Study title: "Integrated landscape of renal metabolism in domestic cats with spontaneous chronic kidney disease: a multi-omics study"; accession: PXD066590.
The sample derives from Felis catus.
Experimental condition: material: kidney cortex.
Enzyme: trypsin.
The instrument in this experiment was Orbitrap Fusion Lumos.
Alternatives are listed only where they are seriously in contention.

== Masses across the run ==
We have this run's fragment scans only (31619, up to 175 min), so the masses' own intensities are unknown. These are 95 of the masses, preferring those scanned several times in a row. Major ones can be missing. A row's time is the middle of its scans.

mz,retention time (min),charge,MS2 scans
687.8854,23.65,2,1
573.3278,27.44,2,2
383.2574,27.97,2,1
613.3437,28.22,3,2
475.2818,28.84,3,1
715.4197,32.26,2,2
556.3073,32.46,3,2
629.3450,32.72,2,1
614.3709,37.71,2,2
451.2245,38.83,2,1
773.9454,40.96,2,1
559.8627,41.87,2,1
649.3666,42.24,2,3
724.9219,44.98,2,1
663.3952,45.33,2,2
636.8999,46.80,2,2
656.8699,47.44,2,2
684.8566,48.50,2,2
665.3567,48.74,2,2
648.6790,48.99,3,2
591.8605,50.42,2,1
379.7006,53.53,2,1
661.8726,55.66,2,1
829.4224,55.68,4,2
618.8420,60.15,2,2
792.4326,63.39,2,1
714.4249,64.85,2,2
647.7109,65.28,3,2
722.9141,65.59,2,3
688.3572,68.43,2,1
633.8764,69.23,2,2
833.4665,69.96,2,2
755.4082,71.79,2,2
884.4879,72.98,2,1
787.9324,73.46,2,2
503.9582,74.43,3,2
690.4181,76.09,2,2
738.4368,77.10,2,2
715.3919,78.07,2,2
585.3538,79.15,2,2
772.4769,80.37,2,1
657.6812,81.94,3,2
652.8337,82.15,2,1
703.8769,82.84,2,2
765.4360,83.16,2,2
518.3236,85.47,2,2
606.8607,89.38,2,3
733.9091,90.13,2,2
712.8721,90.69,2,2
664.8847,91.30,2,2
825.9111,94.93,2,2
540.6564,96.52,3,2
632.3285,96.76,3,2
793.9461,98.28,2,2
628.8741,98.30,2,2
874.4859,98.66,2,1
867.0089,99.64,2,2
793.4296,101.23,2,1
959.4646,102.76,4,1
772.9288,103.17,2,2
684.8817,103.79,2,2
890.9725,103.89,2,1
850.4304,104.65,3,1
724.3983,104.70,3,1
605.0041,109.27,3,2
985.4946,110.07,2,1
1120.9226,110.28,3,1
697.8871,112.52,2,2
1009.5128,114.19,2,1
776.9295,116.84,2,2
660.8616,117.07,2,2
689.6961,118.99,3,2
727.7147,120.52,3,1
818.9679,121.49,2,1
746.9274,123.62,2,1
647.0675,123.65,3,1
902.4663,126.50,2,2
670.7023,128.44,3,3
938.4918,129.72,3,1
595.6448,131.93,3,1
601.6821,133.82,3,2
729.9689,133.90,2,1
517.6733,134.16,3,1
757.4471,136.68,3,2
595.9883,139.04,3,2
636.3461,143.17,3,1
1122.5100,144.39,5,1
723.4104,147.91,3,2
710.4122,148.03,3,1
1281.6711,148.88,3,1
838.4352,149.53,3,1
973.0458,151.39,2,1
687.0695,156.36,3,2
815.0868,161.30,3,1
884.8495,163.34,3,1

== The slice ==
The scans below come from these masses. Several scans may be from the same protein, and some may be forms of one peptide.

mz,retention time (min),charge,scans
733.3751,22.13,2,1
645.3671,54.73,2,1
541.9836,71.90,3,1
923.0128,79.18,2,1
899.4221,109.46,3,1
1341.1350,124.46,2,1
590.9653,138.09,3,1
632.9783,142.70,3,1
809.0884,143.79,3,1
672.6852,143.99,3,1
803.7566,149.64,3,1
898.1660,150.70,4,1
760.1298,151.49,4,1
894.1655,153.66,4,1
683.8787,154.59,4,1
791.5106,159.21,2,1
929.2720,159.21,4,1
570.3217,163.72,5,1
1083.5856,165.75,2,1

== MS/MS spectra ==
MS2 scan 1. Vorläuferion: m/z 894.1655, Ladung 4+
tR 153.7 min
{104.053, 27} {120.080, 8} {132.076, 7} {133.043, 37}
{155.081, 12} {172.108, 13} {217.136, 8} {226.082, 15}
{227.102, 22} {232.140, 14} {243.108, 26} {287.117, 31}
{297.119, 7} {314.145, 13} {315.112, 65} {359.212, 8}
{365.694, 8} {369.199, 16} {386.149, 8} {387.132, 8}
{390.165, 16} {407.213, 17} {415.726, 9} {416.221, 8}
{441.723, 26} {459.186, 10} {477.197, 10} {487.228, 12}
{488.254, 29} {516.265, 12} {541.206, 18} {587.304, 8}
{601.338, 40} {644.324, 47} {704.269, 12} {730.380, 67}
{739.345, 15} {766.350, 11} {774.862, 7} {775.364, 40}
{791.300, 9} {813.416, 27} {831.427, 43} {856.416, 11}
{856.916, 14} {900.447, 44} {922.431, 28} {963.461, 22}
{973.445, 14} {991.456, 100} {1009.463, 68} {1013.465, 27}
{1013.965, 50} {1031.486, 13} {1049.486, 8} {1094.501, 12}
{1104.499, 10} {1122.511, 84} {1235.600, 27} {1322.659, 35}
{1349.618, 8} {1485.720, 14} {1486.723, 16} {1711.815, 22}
Assignments: 232.140 [y2 +GR], 369.199 [y3 +H], 516.265 [y4 +F], 587.304 [y5 +A], 644.324 [y6 +G], 775.364 [y7 +M], 922.431 [y8 +F], 1009.463 [y9 +S], 1322.659 [y12 +SIL], 1485.720 [y13 +Y], 1711.815 [y15 +PE], 856.416 [y15++], 1013.465 [y18++ +PGC(cam)], 359.212 [b1 +(tmt)-E], 488.254 [b2 +E], 601.338 [b3 +L], 730.380 [b4 +E], 831.427 [b5 +T], 991.456 [b6 +C(cam)], 1349.618 [b9 +MIN], 813.416 [b5-H2O], 973.445 [b6-H2O], 963.461 [a6], 155.081 [internal-PG], 227.102 [internal-PE], 243.108 [internal-NQ], 314.145 [internal-NQA], 315.112 [internal-PGC(cam)], 386.149 [internal-APGC(cam)], 387.132 [internal-C(cam)PE], 390.165 [internal-PEY], 477.197 [internal-PEYS], 487.228 [internal-MINQ], 541.206 [internal-PGC(cam)PE], 704.269 [internal-PGC(cam)PEY], 104.053 [Imm-M], 120.080 [Imm-F], 133.043 [Imm-C(cam)], 856.916 [y15++ M+1], 1013.965 [y18++ M+1], 1486.723 [y13 M+1]
Candidates: {"(tmt)-EELETC(cam)MINQAPGC(cam)PEYSILSFMGAFHGR": "99%"}
From: 4-aminobutyrate aminotransferase, mitochondrial (ABAT, A0ABI7WQ92)

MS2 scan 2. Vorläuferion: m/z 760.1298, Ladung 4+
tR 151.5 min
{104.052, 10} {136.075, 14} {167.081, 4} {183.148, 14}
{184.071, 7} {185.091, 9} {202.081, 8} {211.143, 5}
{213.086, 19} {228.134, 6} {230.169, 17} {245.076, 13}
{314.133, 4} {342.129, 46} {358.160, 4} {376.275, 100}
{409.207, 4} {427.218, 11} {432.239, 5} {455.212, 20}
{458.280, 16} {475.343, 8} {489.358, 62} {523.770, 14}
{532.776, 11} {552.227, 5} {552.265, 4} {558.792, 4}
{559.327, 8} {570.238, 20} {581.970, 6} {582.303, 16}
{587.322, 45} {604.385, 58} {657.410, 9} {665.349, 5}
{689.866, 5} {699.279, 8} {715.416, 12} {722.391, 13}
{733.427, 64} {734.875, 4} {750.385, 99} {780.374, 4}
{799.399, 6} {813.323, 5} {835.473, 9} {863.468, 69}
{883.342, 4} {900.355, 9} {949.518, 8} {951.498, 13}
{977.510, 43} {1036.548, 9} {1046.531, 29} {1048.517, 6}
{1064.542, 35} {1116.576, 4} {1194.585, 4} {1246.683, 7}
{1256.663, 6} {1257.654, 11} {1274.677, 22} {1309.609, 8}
Assignments: 376.275 [y1 +K(tmt)], 489.358 [y2 +I], 604.385 [y3 +D], 733.427 [y4 +E], 951.498 [y6 +SM], 1194.585 [y8 +EN], 1309.609 [y9 +D], 458.280 [b2 +(tmt)-LD], 587.322 [b3 +E], 750.385 [b4 +Y], 863.468 [b5 +L], 977.510 [b6 +N], 1064.542 [b7 +S], 1274.677 [b9 +PL], 715.416 [y4-H2O], 1048.517 [y7-NH3], 1046.531 [b7-H2O], 1256.663 [b9-H2O], 1257.654 [b9-NH3], 559.327 [a3], 722.391 [a4], 835.473 [a5], 949.518 [a6], 1036.548 [a7], 1246.683 [a9], 167.081 [internal-SP-H2O], 183.148 [internal-PL-CO], 184.071 [internal-NS-H2O], 185.091 [internal-SP], 202.081 [internal-NS], 211.143 [internal-PL], 213.086 [internal-PD], 228.134 [internal-LN], 245.076 [internal-DE], 342.129 [internal-PDE], 358.160 [internal-DEI], 455.212 [internal-LPDE], 552.265 [internal-PLPDE], 570.238 [internal-PDEID], 665.349 [internal-PLPDEI], 699.279 [internal-PDEIDE], 104.052 [Imm-M], 136.075 [Imm-Y], 230.169 [intact tag]
Candidates: {"(tmt)-LDEYLNSPLPDEIDENSMEDIK(tmt)": "99%"}
From: Chloride intracellular channel protein (CLIC4, A0ABI8AD37)

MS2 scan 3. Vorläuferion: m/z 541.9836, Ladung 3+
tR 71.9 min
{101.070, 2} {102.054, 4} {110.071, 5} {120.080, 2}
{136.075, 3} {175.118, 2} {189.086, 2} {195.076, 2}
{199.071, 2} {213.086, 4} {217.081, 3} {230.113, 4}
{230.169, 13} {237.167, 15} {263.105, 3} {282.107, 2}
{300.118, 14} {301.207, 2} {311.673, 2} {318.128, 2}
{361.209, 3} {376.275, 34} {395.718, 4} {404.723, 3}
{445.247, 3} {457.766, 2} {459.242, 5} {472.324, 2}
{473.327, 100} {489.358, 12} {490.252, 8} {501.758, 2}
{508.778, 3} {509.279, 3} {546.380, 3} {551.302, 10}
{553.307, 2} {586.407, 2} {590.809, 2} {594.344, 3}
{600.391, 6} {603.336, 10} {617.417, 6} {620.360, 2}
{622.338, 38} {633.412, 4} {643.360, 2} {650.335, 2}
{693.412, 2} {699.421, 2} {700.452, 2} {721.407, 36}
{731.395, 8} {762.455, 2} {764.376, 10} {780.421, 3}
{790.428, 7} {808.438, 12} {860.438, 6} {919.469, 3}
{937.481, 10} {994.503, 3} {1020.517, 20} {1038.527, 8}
Assignments: 376.275 [y1 +K(tmt)], 473.327 [y2 +P], 237.167 [y2++], 586.407 [y3 +I], 301.207 [b1 +(tmt)-A], 551.302 [b3 +SY], 622.338 [b4 +A], 721.407 [b5 +V], 808.438 [b6 +S], 937.481 [b7 +E], 1038.527 [b8 +T], 790.428 [b6-H2O], 919.469 [b7-H2O], 1020.517 [b8-H2O], 594.344 [a4], 693.412 [a5], 189.086 [internal-SE-CO], 199.071 [internal-SE-H2O], 217.081 [internal-SE], 300.118 [internal-SET-H2O], 318.128 [internal-SET], 102.054 [Imm-E], 136.075 [Imm-Y], 230.169 [intact tag]
Candidates: {"(tmt)-ASYAVSETIPK(tmt)": "99%"}
From: X-prolyl aminopeptidase 1 (XPNPEP1, A0ABI7W044)

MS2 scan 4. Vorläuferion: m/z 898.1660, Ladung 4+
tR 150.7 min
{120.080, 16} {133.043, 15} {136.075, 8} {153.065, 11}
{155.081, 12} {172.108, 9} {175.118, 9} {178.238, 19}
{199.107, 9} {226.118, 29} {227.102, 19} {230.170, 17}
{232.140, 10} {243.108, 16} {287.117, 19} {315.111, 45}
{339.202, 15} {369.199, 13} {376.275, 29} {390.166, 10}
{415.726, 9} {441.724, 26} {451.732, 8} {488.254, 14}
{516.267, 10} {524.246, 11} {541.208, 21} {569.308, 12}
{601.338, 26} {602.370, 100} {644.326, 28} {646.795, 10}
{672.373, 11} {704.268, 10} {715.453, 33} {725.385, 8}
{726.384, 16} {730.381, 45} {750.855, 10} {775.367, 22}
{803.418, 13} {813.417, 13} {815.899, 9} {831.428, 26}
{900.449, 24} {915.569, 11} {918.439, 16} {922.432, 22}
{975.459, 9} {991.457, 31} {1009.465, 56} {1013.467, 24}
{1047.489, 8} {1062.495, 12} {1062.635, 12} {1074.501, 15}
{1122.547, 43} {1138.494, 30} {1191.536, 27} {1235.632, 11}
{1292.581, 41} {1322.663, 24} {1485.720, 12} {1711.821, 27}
Relative to scan 1, the neutral mass is about 16.00 Da heavier. Recurring here: that scan's y6, y7, y8, y9, y12, y13, y15 and y18++.
Assignments: 175.118 [y1 +R], 232.140 [y2 +G], 369.199 [y3 +H], 516.267 [y4 +F], 644.326 [y6 +GA], 775.367 [y7 +M], 922.432 [y8 +F], 1009.465 [y9 +S], 1122.547 [y10 +L], 1235.632 [y11 +I], 1322.663 [y12 +S], 1485.720 [y13 +Y], 1711.821 [y15 +PE], 1013.467 [y18++ +PGC(cam)], 488.254 [b2 +(tmt)-EE], 601.338 [b3 +L], 730.381 [b4 +E], 831.428 [b5 +T], 991.457 [b6 +C(cam)], 1138.494 [b7 +M(ox)], 813.417 [b5-H2O], 1074.501 [b7-CH4SO], 155.081 [internal-PG], 199.107 [internal-PE-CO], 226.118 [internal-APG], 227.102 [internal-PE], 243.108 [internal-NQ], 315.111 [internal-PGC(cam)], 390.166 [internal-PEY], 541.208 [internal-PGC(cam)PE], 704.268 [internal-PGC(cam)PEY], 120.080 [Imm-F], 133.043 [Imm-C(cam)], 136.075 [Imm-Y], 230.170 [intact tag]
Candidates: {"(tmt)-EELETC(cam)M(ox)INQAPGC(cam)PEYSILSFMGAFHGR": "99%"}
From: 4-aminobutyrate aminotransferase, mitochondrial (ABAT, A0ABI7WQ92)

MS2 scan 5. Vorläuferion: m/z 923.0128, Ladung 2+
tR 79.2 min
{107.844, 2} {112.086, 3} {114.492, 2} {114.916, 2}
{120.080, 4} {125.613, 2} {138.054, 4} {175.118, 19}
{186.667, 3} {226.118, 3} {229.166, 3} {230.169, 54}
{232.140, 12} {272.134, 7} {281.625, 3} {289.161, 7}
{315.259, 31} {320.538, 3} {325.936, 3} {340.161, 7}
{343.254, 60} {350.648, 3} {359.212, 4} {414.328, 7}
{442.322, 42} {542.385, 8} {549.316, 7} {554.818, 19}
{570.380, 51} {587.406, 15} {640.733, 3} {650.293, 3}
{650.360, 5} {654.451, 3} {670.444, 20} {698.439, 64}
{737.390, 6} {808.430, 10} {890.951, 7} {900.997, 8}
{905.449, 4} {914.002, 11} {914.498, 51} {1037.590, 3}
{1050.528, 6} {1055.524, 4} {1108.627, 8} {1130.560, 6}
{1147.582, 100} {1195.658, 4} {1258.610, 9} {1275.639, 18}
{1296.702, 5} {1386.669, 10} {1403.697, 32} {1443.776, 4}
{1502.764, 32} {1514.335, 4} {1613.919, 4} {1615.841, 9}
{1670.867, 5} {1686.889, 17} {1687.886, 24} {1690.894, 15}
Assignments: 175.118 [y1 +R], 289.161 [y2 +N], 549.316 [y4 +FI], 650.360 [y5 +T], 737.390 [y6 +S], 808.430 [y7 +A], 1050.528 [y9 +QN], 1147.582 [y10 +P], 1275.639 [y11 +Q], 1403.697 [y12 +Q], 1502.764 [y13 +V], 343.254 [b1 +(tmt)-L], 442.322 [b2 +V], 570.380 [b3 +Q], 698.439 [b4 +Q], 1037.590 [b7 +PQN], 1108.627 [b8 +A], 1195.658 [b9 +S], 1296.702 [b10 +T], 1443.776 [b11 +F], 272.134 [y2-NH3], 905.449 [y8-NH3], 1130.560 [y10-NH3], 1258.610 [y11-NH3], 1386.669 [y12-NH3], 315.259 [a1], 414.328 [a2], 542.385 [a3], 670.444 [a4], 914.002 [parent-H2O++], 914.498 [parent-NH3++], 226.118 [internal-QP], 340.161 [internal-PQN], 112.086 [Imm-R-NH3], 120.080 [Imm-F], 230.169 [intact tag]
Candidates: {"(tmt)-LVQQPQNASTFINR": "99%"}
From: 4-aminobutyrate aminotransferase, mitochondrial (ABAT, A0ABI7WQ92)

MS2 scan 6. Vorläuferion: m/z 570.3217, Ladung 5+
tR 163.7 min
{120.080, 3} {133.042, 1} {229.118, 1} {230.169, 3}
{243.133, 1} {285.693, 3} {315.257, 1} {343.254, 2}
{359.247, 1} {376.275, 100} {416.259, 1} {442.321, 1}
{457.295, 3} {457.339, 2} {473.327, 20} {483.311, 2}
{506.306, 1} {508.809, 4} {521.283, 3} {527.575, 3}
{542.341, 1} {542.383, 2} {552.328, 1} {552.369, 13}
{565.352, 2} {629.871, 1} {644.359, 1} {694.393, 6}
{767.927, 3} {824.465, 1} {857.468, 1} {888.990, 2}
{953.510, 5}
Assignments: 376.275 [y1 +K(tmt)], 473.327 [y2 +P], 285.693 [y3++ +P], 508.809 [b5++], 565.352 [b6++ +I], 629.871 [b7++ +E], 694.393 [b8++ +E], 767.927 [b9++ +F], 824.465 [b10++ +L], 888.990 [b11++ +E], 953.510 [b12++ +E], 359.247 [y1-NH3], 552.369 [y3-H2O], 229.118 [internal-EV], 243.133 [internal-IE], 120.080 [Imm-F], 133.042 [Imm-C(cam)], 230.169 [intact tag]
Candidates: {"(tmt)-TDVNK(tmt)IEEFLEEVLC(cam)PPK(tmt)": "99%"}
From: Chloride intracellular channel protein (CLIC4, A0ABI8AD37)

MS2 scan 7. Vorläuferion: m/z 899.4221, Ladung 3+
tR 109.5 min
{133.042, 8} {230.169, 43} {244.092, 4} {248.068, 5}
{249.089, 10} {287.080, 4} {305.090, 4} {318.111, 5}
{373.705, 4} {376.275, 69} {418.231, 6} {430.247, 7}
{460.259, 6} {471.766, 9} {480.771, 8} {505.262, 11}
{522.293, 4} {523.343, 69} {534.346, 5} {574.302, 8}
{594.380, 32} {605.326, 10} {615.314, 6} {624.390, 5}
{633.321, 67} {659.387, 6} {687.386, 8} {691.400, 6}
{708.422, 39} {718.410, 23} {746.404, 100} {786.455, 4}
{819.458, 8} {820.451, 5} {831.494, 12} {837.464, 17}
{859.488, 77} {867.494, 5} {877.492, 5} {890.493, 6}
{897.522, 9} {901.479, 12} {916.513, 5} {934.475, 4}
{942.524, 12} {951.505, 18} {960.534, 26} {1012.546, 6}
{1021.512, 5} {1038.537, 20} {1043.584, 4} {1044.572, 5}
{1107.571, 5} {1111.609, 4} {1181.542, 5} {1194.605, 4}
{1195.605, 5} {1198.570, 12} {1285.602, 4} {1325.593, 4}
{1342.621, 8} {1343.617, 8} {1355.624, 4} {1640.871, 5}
Assignments: 376.275 [y1 +K(tmt)], 523.343 [y2 +F], 594.380 [y3 +A], 708.422 [y4 +N], 837.464 [y5 +E], 951.505 [y6 +N], 1038.537 [y7 +S], 1198.570 [y8 +C(cam)], 1285.602 [y9 +S], 1342.621 [y10 +G], 418.231 [b2 +(tmt)-GM], 505.262 [b3 +S], 633.321 [b4 +Q], 746.404 [b5 +L], 859.488 [b6 +I], 960.534 [b7 +T], 1107.571 [b8 +M(ox)], 1194.605 [b9 +S], 691.400 [y4-NH3], 819.458 [y5-H2O], 934.475 [y6-NH3], 1021.512 [y7-NH3], 1181.542 [y8-NH3], 1325.593 [y10-NH3], 615.314 [b4-H2O], 942.524 [b7-H2O], 605.326 [a4], 718.410 [a5], 831.494 [a6], 244.092 [internal-NE], 248.068 [internal-SC(cam)], 249.089 [internal-TM(ox)], 287.080 [internal-SC(cam)G-H2O], 305.090 [internal-SC(cam)G], 133.042 [Imm-C(cam)], 230.169 [intact tag], 1195.605 [b9 M+1], 1343.617 [y10 M+1]
Candidates: {"(tmt)-GMSQLITM(ox)SC(cam)GSC(cam)SNENAFK(tmt)": "99%"}
From: 4-aminobutyrate aminotransferase, mitochondrial (ABAT, A0ABI7WQ92)

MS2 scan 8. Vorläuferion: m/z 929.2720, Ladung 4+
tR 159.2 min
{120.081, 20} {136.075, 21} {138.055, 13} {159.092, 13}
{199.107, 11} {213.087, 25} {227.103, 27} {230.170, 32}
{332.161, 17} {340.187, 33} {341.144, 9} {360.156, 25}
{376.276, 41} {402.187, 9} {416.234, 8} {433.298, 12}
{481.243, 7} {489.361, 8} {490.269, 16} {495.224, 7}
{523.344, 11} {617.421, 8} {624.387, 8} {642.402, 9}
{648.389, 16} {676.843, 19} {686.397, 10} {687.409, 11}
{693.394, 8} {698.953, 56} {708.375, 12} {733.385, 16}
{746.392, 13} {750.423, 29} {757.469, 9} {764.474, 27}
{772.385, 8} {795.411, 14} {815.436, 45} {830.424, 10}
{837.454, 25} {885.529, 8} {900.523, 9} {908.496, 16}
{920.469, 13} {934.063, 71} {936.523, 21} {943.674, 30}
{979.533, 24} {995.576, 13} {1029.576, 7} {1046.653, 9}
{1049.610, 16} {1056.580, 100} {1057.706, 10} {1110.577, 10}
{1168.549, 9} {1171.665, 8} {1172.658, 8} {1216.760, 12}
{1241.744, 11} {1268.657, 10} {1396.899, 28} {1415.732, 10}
Assignments: 376.276 [y1 +K(tmt)], 943.674 [y4 +PLK(tmt)], 1396.899 [y8], 698.953 [y8++], 764.474 [y9++ +M], 885.529 [y11++ +EI], 934.063 [y12++ +P], 686.397 [b4], 815.436 [b5 +E], 1056.580 [b7 +IQ], 1268.657 [b9 +PD], 1415.732 [b10 +F], 199.107 [internal-PE-CO], 213.087 [internal-PD], 227.103 [internal-PE], 340.187 [internal-PEI], 341.144 [internal-QPD], 360.156 [internal-PDF], 481.243 [internal-FYVA], 120.081 [Imm-F], 136.075 [Imm-Y], 230.170 [intact tag]
Candidates: {"(tmt)-ILDDEIQPDFYVAVPEIMPELNPLK(tmt)K(tmt)": "90%"}
From: Large ribosomal subunit protein uL1m (MRPL1, A0ABI7ZLU2)

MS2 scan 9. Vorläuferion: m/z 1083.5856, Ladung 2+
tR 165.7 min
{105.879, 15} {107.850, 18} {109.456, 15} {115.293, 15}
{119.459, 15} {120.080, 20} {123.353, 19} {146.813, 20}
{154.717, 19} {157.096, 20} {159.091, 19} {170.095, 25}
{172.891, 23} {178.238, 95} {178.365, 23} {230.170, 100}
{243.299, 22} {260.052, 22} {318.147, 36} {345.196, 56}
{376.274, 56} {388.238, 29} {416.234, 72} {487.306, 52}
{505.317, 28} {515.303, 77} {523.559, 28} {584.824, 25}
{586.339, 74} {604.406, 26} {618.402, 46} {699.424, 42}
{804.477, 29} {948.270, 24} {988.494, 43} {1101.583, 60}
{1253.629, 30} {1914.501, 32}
Assignments: 376.274 [y1 +K(tmt)], 505.317 [y2 +E], 618.402 [y3 +L], 804.477 [y4 +W], 345.196 [b1 +(tmt)-D], 416.234 [b2 +A], 515.303 [b3 +V], 586.339 [b4 +A], 699.424 [b5 +L], 988.494 [b7 +C(cam)E], 1101.583 [b8 +L], 388.238 [a2], 487.306 [a3], 120.080 [Imm-F], 159.091 [Imm-W], 230.170 [intact tag]
Candidates: {"(tmt)-DAVALC(cam)ELFNWLEK(tmt)": "99%"}
From: X-prolyl aminopeptidase 1 (XPNPEP1, A0ABI7W044)

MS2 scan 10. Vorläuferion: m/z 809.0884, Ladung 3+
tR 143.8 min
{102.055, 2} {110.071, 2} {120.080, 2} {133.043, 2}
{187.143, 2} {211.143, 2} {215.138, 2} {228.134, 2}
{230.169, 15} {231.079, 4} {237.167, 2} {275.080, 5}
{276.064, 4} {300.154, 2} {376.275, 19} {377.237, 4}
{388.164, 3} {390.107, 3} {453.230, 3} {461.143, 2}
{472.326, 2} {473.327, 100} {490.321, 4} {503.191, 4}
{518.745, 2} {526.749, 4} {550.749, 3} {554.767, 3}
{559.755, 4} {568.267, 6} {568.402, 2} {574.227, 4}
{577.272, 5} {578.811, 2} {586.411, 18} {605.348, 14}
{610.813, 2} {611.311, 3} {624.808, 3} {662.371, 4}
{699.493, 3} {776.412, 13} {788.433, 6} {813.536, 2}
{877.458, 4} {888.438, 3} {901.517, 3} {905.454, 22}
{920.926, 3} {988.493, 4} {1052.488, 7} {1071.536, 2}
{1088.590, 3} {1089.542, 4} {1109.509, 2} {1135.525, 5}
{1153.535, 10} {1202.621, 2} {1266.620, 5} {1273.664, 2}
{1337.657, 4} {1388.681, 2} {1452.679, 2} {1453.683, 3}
Assignments: 376.275 [y1 +K(tmt)], 473.327 [y2 +P], 237.167 [y2++], 586.411 [y3 +L], 699.493 [y4 +L], 813.536 [y5 +N], 1088.590 [y7 +DC(cam)], 377.237 [b1 +(tmt)-F], 490.321 [b2 +L], 605.348 [b3 +D], 662.371 [b4 +G], 776.412 [b5 +N], 905.454 [b6 +E], 1052.488 [b7 +M(ox)], 1153.535 [b8 +T], 1266.620 [b9 +L], 1337.657 [b10 +A], 1452.679 [b11 +D], 568.402 [y3-H2O], 988.493 [b7-CH4SO], 1089.542 [b8-CH4SO], 1135.525 [b8-H2O], 1202.621 [b9-CH4SO], 1273.664 [b10-CH4SO], 1388.681 [b11-CH4SO], 877.458 [a6], 187.143 [internal-TL-CO], 211.143 [internal-LP], 215.138 [internal-TL], 228.134 [internal-NL], 275.080 [internal-C(cam)N], 276.064 [internal-DC(cam)], 300.154 [internal-LAD], 388.164 [internal-C(cam)NL], 390.107 [internal-DC(cam)N], 461.143 [internal-ADC(cam)N], 503.191 [internal-DC(cam)NL], 102.055 [Imm-E], 120.080 [Imm-F], 133.043 [Imm-C(cam)], 230.169 [intact tag], 1453.683 [b11 M+1]
Candidates: {"(tmt)-FLDGNEM(ox)TLADC(cam)NLLPK(tmt)": "99%"}
From: Chloride intracellular channel protein (CLIC4, A0ABI8AD37)

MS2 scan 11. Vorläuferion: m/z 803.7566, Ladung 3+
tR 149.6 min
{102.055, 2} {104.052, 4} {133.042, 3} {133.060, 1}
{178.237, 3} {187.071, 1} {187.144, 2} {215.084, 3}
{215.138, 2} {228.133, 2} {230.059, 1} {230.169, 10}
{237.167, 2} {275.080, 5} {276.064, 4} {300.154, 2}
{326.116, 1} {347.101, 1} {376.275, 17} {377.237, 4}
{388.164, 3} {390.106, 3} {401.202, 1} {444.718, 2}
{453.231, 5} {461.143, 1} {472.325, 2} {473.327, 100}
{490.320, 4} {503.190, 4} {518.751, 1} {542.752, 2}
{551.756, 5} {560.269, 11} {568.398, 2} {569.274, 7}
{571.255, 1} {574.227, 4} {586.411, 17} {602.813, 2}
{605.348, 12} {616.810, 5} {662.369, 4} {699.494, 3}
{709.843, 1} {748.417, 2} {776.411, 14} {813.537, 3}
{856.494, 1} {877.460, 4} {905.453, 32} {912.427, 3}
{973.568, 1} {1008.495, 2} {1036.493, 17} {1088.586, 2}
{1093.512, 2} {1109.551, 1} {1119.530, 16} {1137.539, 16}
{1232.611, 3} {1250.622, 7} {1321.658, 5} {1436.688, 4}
Against scan 10, the neutral mass is about 16.00 Da lighter. Recurring here: that scan's b6, y1, y2, y2++, y3, y4, y5 and y7. Moved by the same mass: that scan's b7 to 1036.493, b8 to 1137.539, b9 to 1250.622, b10 to 1321.658, b11 to 1436.688.
Assignments: 376.275 [y1 +K(tmt)], 473.327 [y2 +P], 237.167 [y2++], 586.411 [y3 +L], 699.494 [y4 +L], 813.537 [y5 +N], 973.568 [y6 +C(cam)], 1088.586 [y7 +D], 377.237 [b1 +(tmt)-F], 490.320 [b2 +L], 605.348 [b3 +D], 662.369 [b4 +G], 776.411 [b5 +N], 905.453 [b6 +E], 1036.493 [b7 +M], 1137.539 [b8 +T], 1250.622 [b9 +L], 1321.658 [b10 +A], 1436.688 [b11 +D], 568.398 [y3-H2O], 1008.495 [y16-NH3++], 1119.530 [b8-H2O], 1232.611 [b9-H2O], 748.417 [a5], 877.460 [a6], 1109.551 [a8], 187.071 [internal-AD], 187.144 [internal-TL-CO], 215.138 [internal-TL], 228.133 [internal-NL], 275.080 [internal-C(cam)N], 276.064 [internal-DC(cam)], 300.154 [internal-LAD], 347.101 [internal-ADC(cam)], 388.164 [internal-C(cam)NL], 390.106 [internal-DC(cam)N], 401.202 [internal-TLAD], 461.143 [internal-ADC(cam)N], 503.190 [internal-DC(cam)NL], 102.055 [Imm-E], 104.052 [Imm-M], 133.042 [Imm-C(cam)], 230.169 [intact tag]
Candidates: {"(tmt)-FLDGNEMTLADC(cam)NLLPK(tmt)": "99%"}
From: Chloride intracellular channel protein (CLIC4, A0ABI8AD37)

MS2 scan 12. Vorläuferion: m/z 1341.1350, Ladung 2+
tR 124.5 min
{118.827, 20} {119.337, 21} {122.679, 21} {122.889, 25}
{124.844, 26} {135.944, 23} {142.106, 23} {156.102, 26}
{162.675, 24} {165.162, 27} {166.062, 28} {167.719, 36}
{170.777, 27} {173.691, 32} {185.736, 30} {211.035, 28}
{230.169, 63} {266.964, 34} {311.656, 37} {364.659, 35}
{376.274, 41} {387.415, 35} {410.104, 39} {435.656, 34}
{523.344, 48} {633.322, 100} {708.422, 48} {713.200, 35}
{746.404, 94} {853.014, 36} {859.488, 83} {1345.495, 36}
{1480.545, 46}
Assignments: 376.274 [y1 +K(tmt)], 523.344 [y2 +F], 708.422 [y4 +NA], 633.322 [b4], 746.404 [b5 +L], 859.488 [b6 +I], 230.169 [intact tag]
Candidates: {"(tmt)-GMSQLITMSC(cam)GSC(cam)SNENAFK(tmt) as its M+1 isotope": "90%"}
From: 4-aminobutyrate aminotransferase, mitochondrial (ABAT, A0ABI7WQ92)

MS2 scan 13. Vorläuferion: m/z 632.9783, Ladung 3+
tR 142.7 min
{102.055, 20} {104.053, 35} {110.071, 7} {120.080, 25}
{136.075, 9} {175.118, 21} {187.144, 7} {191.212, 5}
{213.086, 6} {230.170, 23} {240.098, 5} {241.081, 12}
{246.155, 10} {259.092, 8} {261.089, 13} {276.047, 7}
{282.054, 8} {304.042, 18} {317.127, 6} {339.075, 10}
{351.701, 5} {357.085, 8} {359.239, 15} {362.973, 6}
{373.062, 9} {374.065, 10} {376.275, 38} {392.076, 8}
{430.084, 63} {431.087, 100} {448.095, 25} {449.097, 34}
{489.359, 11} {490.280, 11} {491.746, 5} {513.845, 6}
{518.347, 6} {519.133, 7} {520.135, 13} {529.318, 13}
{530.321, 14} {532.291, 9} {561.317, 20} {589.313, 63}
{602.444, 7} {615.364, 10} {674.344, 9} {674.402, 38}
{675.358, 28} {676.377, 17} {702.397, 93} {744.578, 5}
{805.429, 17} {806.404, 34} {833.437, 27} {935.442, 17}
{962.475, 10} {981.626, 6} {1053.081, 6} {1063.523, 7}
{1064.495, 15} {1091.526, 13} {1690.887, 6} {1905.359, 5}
Assignments: 175.118 [y1 +R], 246.155 [y2 +A], 359.239 [y3 +L], 490.280 [y4 +M], 561.317 [y5 +A], 675.358 [y6 +N], 806.404 [y7 +M], 935.442 [y8 +E], 1064.495 [y9 +E], 532.291 [b4], 589.313 [b5 +G], 702.397 [b6 +L], 833.437 [b7 +M], 962.475 [b8 +E], 1091.526 [b9 +E], 674.402 [a6], 1063.523 [a9], 317.127 [internal-MNA], 102.055 [Imm-E], 104.053 [Imm-M], 230.170 [intact tag]
Candidates: {"(tmt)-STGGGLMEEMNAMLAR": "99%"}
From: WH1 domain-containing protein (VASP, A0ABI8AJN7)

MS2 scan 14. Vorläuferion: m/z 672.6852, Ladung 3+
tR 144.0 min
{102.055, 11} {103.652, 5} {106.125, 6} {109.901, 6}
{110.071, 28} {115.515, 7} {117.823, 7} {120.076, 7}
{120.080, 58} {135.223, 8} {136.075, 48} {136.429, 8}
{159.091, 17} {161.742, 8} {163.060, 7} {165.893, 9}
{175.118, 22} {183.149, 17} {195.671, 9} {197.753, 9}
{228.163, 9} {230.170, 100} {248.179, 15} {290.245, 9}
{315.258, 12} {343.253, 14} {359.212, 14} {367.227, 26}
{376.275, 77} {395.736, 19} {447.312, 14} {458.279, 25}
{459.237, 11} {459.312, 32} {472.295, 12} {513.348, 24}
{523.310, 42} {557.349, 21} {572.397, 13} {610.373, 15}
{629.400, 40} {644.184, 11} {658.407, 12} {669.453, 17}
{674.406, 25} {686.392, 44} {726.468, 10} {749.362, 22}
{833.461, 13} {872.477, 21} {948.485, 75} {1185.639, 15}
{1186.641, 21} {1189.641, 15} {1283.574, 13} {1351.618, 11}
Assignments: 376.275 [y1 +K(tmt)], 523.310 [y2 +M(ox)], 367.227 [y4++ +PL], 395.736 [y5++ +G], 343.253 [b1 +(tmt)-I], 458.279 [b2 +D], 557.349 [b3 +V], 686.392 [b4 +E], 833.461 [b5 +F], 948.485 [b6 +D], 459.312 [y2-CH4SO], 572.397 [y3-CH4SO], 669.453 [y4-CH4SO], 726.468 [y5-CH4SO], 315.258 [a1], 102.055 [Imm-E], 120.080 [Imm-F], 136.075 [Imm-Y], 230.170 [intact tag]
Candidates: {"(tmt)-IDVEFDYDGPLM(ox)K(tmt)": "99%"}
From: 4-aminobutyrate aminotransferase, mitochondrial (ABAT, A0ABI7WQ92)

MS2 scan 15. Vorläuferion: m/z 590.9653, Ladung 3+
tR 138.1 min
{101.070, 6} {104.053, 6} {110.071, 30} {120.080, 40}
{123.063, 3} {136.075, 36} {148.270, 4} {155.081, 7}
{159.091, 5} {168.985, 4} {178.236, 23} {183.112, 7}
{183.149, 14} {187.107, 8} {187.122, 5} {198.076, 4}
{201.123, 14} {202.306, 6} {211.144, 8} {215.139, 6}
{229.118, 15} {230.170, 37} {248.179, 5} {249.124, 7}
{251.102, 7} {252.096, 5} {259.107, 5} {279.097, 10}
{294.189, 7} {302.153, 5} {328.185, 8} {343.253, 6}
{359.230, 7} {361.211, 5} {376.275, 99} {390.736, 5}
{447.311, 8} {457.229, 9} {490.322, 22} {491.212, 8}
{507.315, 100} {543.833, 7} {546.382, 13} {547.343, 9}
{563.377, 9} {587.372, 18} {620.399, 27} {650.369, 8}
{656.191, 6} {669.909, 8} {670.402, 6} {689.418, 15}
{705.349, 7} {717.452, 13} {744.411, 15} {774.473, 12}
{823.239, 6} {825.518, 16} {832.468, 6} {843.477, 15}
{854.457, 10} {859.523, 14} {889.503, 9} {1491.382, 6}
Assignments: 376.275 [y1 +K(tmt)], 507.315 [y2 +M], 620.399 [y3 +L], 717.452 [y4 +P], 359.230 [y4++], 774.473 [y5 +G], 889.503 [y6 +D], 229.118 [b2 +ID], 328.185 [b3 +V], 457.229 [b4 +E], 201.123 [a2], 155.081 [internal-GP], 183.149 [internal-PL-CO], 211.144 [internal-PL], 251.102 [internal-DY-CO], 279.097 [internal-DY], 491.212 [internal-DVEF], 104.053 [Imm-M], 120.080 [Imm-F], 136.075 [Imm-Y], 230.170 [intact tag]
Candidates: {"IDVEFDYDGPLMK(tmt)": "99%"}
From: 4-aminobutyrate aminotransferase, mitochondrial (ABAT, A0ABI7WQ92)

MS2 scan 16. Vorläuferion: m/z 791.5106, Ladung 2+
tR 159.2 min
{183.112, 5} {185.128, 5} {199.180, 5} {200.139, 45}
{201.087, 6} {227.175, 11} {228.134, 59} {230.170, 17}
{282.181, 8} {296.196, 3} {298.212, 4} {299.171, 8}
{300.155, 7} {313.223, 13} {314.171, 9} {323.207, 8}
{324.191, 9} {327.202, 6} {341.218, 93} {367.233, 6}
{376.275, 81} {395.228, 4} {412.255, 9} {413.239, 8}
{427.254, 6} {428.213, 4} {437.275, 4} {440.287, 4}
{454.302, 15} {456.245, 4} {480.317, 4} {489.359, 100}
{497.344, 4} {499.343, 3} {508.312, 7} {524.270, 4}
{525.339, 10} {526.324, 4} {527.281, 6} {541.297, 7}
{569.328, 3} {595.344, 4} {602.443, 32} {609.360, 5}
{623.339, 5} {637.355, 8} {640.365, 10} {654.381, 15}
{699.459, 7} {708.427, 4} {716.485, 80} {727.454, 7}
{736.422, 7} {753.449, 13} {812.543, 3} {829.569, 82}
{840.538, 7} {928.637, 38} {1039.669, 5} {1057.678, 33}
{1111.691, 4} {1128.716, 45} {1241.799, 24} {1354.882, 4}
Assignments: 376.275 [y1 +K(tmt)], 489.359 [y2 +I], 602.443 [y3 +I], 716.485 [y4 +N], 829.569 [y5 +I], 928.637 [y6 +V], 1057.678 [y7 +E], 1128.716 [y8 +A], 1241.799 [y9 +L], 1354.882 [y10 +L], 228.134 [b2 +NL], 341.218 [b3 +L], 454.302 [b4 +L], 525.339 [b5 +A], 654.381 [b6 +E], 753.449 [b7 +V], 699.459 [y4-NH3], 812.543 [y5-NH3], 1039.669 [y7-H2O], 1111.691 [y8-NH3], 323.207 [b3-H2O], 324.191 [b3-NH3], 437.275 [b4-NH3], 508.312 [b5-NH3], 637.355 [b6-NH3], 736.422 [b7-NH3], 200.139 [a2], 313.223 [a3], 497.344 [a5], 185.128 [internal-LA], 199.180 [internal-LL-CO], 201.087 [internal-AE], 227.175 [internal-LL], 298.212 [internal-LLA], 300.155 [internal-AEV], 314.171 [internal-LAE], 327.202 [internal-VIN], 413.239 [internal-LAEV], 427.254 [internal-LLAE], 440.287 [internal-VINI], 456.245 [internal-EVIN], 230.170 [intact tag]
Candidates: {"NLLLAEVINIIK(tmt)": "99%"}
From: 4-aminobutyrate aminotransferase, mitochondrial (ABAT, A0ABI7WQ92)

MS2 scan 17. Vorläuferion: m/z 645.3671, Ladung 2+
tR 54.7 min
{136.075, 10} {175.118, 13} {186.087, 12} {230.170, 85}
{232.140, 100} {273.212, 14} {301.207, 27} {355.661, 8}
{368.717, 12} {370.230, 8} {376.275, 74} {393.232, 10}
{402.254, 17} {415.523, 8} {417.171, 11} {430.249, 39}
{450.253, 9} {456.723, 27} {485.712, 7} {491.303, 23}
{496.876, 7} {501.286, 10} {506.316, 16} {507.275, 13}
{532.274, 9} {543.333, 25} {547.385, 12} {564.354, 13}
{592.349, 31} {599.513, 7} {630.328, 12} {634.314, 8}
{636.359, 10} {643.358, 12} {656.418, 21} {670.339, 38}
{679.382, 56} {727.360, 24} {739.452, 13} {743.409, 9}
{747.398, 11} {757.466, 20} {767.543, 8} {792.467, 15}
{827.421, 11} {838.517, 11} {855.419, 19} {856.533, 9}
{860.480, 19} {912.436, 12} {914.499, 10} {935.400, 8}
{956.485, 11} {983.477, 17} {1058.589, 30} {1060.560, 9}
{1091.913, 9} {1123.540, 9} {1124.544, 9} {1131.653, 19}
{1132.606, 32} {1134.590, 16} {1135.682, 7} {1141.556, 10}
Assignments: 175.118 [y1 +R], 232.140 [y2 +G], 634.314 [y6], 747.398 [y7 +I], 860.480 [y8 +I], 301.207 [b1 +(tmt)-A], 430.249 [b2 +E], 543.333 [b3 +I], 656.418 [b4 +I], 757.466 [b5 +T], 856.533 [b6 +V], 1058.589 [b8 +SD], 417.171 [y4-NH3], 739.452 [b5-H2O], 838.517 [b6-H2O], 273.212 [a1], 402.254 [a2], 636.359 [parent-H2O++], 230.170 [intact tag]
Candidates: {"(tmt)-AEIITVSDGR": "99%"}
From: Vacuolar protein-sorting-associated protein 25 (TWIST1, A0ABI7X709)
Looks chimeric with: (tmt)-GYGYGQGAGTLSTDK(tmt) [z=3] - 376.275 [y1], 450.253 [b2], 491.303 [y2], 507.275 [b3], 592.349 [y3], 670.339 [b4], 679.382 [y4], 727.360 [b5], 792.467 [y5], 855.419 [b6], 912.436 [b7], 983.477 [b8]

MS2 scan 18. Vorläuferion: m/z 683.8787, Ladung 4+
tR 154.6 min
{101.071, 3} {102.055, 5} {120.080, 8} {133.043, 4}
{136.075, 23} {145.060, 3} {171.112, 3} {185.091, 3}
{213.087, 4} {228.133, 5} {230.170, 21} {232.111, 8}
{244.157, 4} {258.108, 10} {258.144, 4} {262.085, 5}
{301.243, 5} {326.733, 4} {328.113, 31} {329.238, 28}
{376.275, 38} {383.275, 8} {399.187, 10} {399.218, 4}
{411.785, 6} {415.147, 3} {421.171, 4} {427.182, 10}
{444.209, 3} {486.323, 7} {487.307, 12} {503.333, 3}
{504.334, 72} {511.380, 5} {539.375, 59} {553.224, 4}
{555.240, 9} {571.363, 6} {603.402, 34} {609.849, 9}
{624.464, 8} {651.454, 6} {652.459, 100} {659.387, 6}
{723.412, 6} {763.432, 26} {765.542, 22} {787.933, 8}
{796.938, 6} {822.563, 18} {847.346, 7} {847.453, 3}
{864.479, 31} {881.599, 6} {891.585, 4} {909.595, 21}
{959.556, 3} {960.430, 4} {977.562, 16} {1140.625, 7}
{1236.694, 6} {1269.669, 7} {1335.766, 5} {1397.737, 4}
Assignments: 376.275 [y1 +K(tmt)], 504.334 [y2 +Q], 603.402 [y3 +V], 763.432 [y4 +C(cam)], 864.479 [y5 +T], 977.562 [y6 +L], 1140.625 [y7 +Y], 1269.669 [y8 +E], 1397.737 [y9 +Q], 329.238 [b1 +(tmt)-V], 539.375 [b3 +PL], 652.459 [b4 +I], 765.542 [b5 +L], 822.563 [b6 +G], 909.595 [b7 +S], 1236.694 [b10 +PDD], 1335.766 [b11 +V], 486.323 [y2-H2O], 487.307 [y2-NH3], 244.157 [y2-NH3++], 847.453 [y5-NH3], 959.556 [y6-H2O], 891.585 [b7-H2O], 301.243 [a1], 511.380 [a3], 624.464 [a4], 881.599 [a7], 145.060 [internal-GS], 171.112 [internal-LG], 185.091 [internal-SP], 213.087 [internal-PD], 228.133 [internal-VQ], 258.108 [internal-QE], 258.144 [internal-LGS], 262.085 [internal-TC(cam)], 328.113 [internal-PDD], 415.147 [internal-SPDD], 421.171 [internal-QEY], 427.182 [internal-PDDV], 555.240 [internal-PDDVQ], 101.071 [Imm-Q], 102.055 [Imm-E], 133.043 [Imm-C(cam)], 136.075 [Imm-Y], 230.170 [intact tag]
Candidates: {"(tmt)-VPLILGSPDDVQEYLTC(cam)VQK(tmt)": "99%"}
From: Fructose-1,6-bisphosphatase isozyme 2 (FBP2, A0ABI7WG32)

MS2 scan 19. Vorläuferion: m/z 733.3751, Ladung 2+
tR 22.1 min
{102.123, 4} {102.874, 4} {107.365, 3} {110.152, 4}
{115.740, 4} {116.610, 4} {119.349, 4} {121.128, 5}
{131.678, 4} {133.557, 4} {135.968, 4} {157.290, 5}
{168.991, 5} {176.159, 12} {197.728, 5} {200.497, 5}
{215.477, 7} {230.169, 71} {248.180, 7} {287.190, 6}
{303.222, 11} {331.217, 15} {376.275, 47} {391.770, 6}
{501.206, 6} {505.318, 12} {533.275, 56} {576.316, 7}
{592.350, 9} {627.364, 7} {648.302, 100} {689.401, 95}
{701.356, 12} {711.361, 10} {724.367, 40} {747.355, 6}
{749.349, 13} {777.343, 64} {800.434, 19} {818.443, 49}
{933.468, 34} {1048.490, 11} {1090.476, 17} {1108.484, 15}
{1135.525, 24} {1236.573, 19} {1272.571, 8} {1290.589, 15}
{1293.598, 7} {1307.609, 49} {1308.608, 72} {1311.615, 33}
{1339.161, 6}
Assignments: 376.275 [y1 +K(tmt)], 505.318 [y2 +E], 592.350 [y3 +S], 689.401 [y4 +P], 818.443 [y5 +E], 933.468 [y6 +D], 1048.490 [y7 +D], 1135.525 [y8 +S], 331.217 [b1 +(tmt)-T], 533.275 [b3 +SD], 648.302 [b4 +D], 777.343 [b5 +E], 1090.476 [b8 +PSE], 800.434 [y5-H2O], 303.222 [a1], 749.349 [a5], 724.367 [parent-H2O++], 230.169 [intact tag]
Candidates: {"(tmt)-TSDDEPSEK(tmt)": "99%"}
From: Fructose-1,6-bisphosphatase isozyme 2 (FBP2, A0ABI7WG32)

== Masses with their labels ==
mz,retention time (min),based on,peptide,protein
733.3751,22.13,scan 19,(tmt)-TSDDEPSEK(tmt),FBP2
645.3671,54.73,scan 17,(tmt)-AEIITVSDGR,TWIST1
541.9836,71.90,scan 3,(tmt)-ASYAVSETIPK(tmt),XPNPEP1
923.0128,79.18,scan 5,(tmt)-LVQQPQNASTFINR,ABAT
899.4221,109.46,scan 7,(tmt)-GMSQLITM(ox)SC(cam)GSC(cam)SNENAFK(tmt),ABAT
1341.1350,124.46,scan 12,(tmt)-GMSQLITMSC(cam)GSC(cam)SNENAFK(tmt) as its M+1 isotope,ABAT
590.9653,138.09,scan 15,IDVEFDYDGPLMK(tmt),ABAT
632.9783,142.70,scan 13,(tmt)-STGGGLMEEMNAMLAR,VASP
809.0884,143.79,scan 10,(tmt)-FLDGNEM(ox)TLADC(cam)NLLPK(tmt),CLIC4
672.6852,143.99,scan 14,(tmt)-IDVEFDYDGPLM(ox)K(tmt),ABAT
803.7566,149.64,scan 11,(tmt)-FLDGNEMTLADC(cam)NLLPK(tmt),CLIC4
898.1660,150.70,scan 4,(tmt)-EELETC(cam)M(ox)INQAPGC(cam)PEYSILSFMGAFHGR,ABAT
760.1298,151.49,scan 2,(tmt)-LDEYLNSPLPDEIDENSMEDIK(tmt),CLIC4
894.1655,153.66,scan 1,(tmt)-EELETC(cam)MINQAPGC(cam)PEYSILSFMGAFHGR,ABAT
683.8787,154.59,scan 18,(tmt)-VPLILGSPDDVQEYLTC(cam)VQK(tmt),FBP2
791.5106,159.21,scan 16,NLLLAEVINIIK(tmt),ABAT
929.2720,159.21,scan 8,(tmt)-ILDDEIQPDFYVAVPEIMPELNPLK(tmt)K(tmt),MRPL1
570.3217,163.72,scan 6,(tmt)-TDVNK(tmt)IEEFLEEVLC(cam)PPK(tmt),CLIC4
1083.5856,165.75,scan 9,(tmt)-DAVALC(cam)ELFNWLEK(tmt),XPNPEP1

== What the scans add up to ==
- Scans 1, 4, 5, 7, 12, 14, 15 and 16: 5 peptides of 4-aminobutyrate aminotransferase, mitochondrial (ABAT, A0ABI7WQ92). These scans cover residues 35-47, 115-128, 154-173, 192-220 and 389-400 of its 500 residues.
- Scans 2, 6, 10 and 11: 3 peptides of Chloride intracellular channel protein (CLIC4, A0ABI8AD37). These scans cover residues 86-103, 151-172 and 178-194 of its 253 residues.
- Scans 3 and 9: 2 peptides of X-prolyl aminopeptidase 1 (XPNPEP1, A0ABI7W044). These scans cover residues 342-352 and 385-398 of its 671 residues.
- Scans 18 and 19: 2 peptides of Fructose-1,6-bisphosphatase isozyme 2 (FBP2, A0ABI7WG32). These scans cover residues 143-151 and 315-334 of its 339 residues.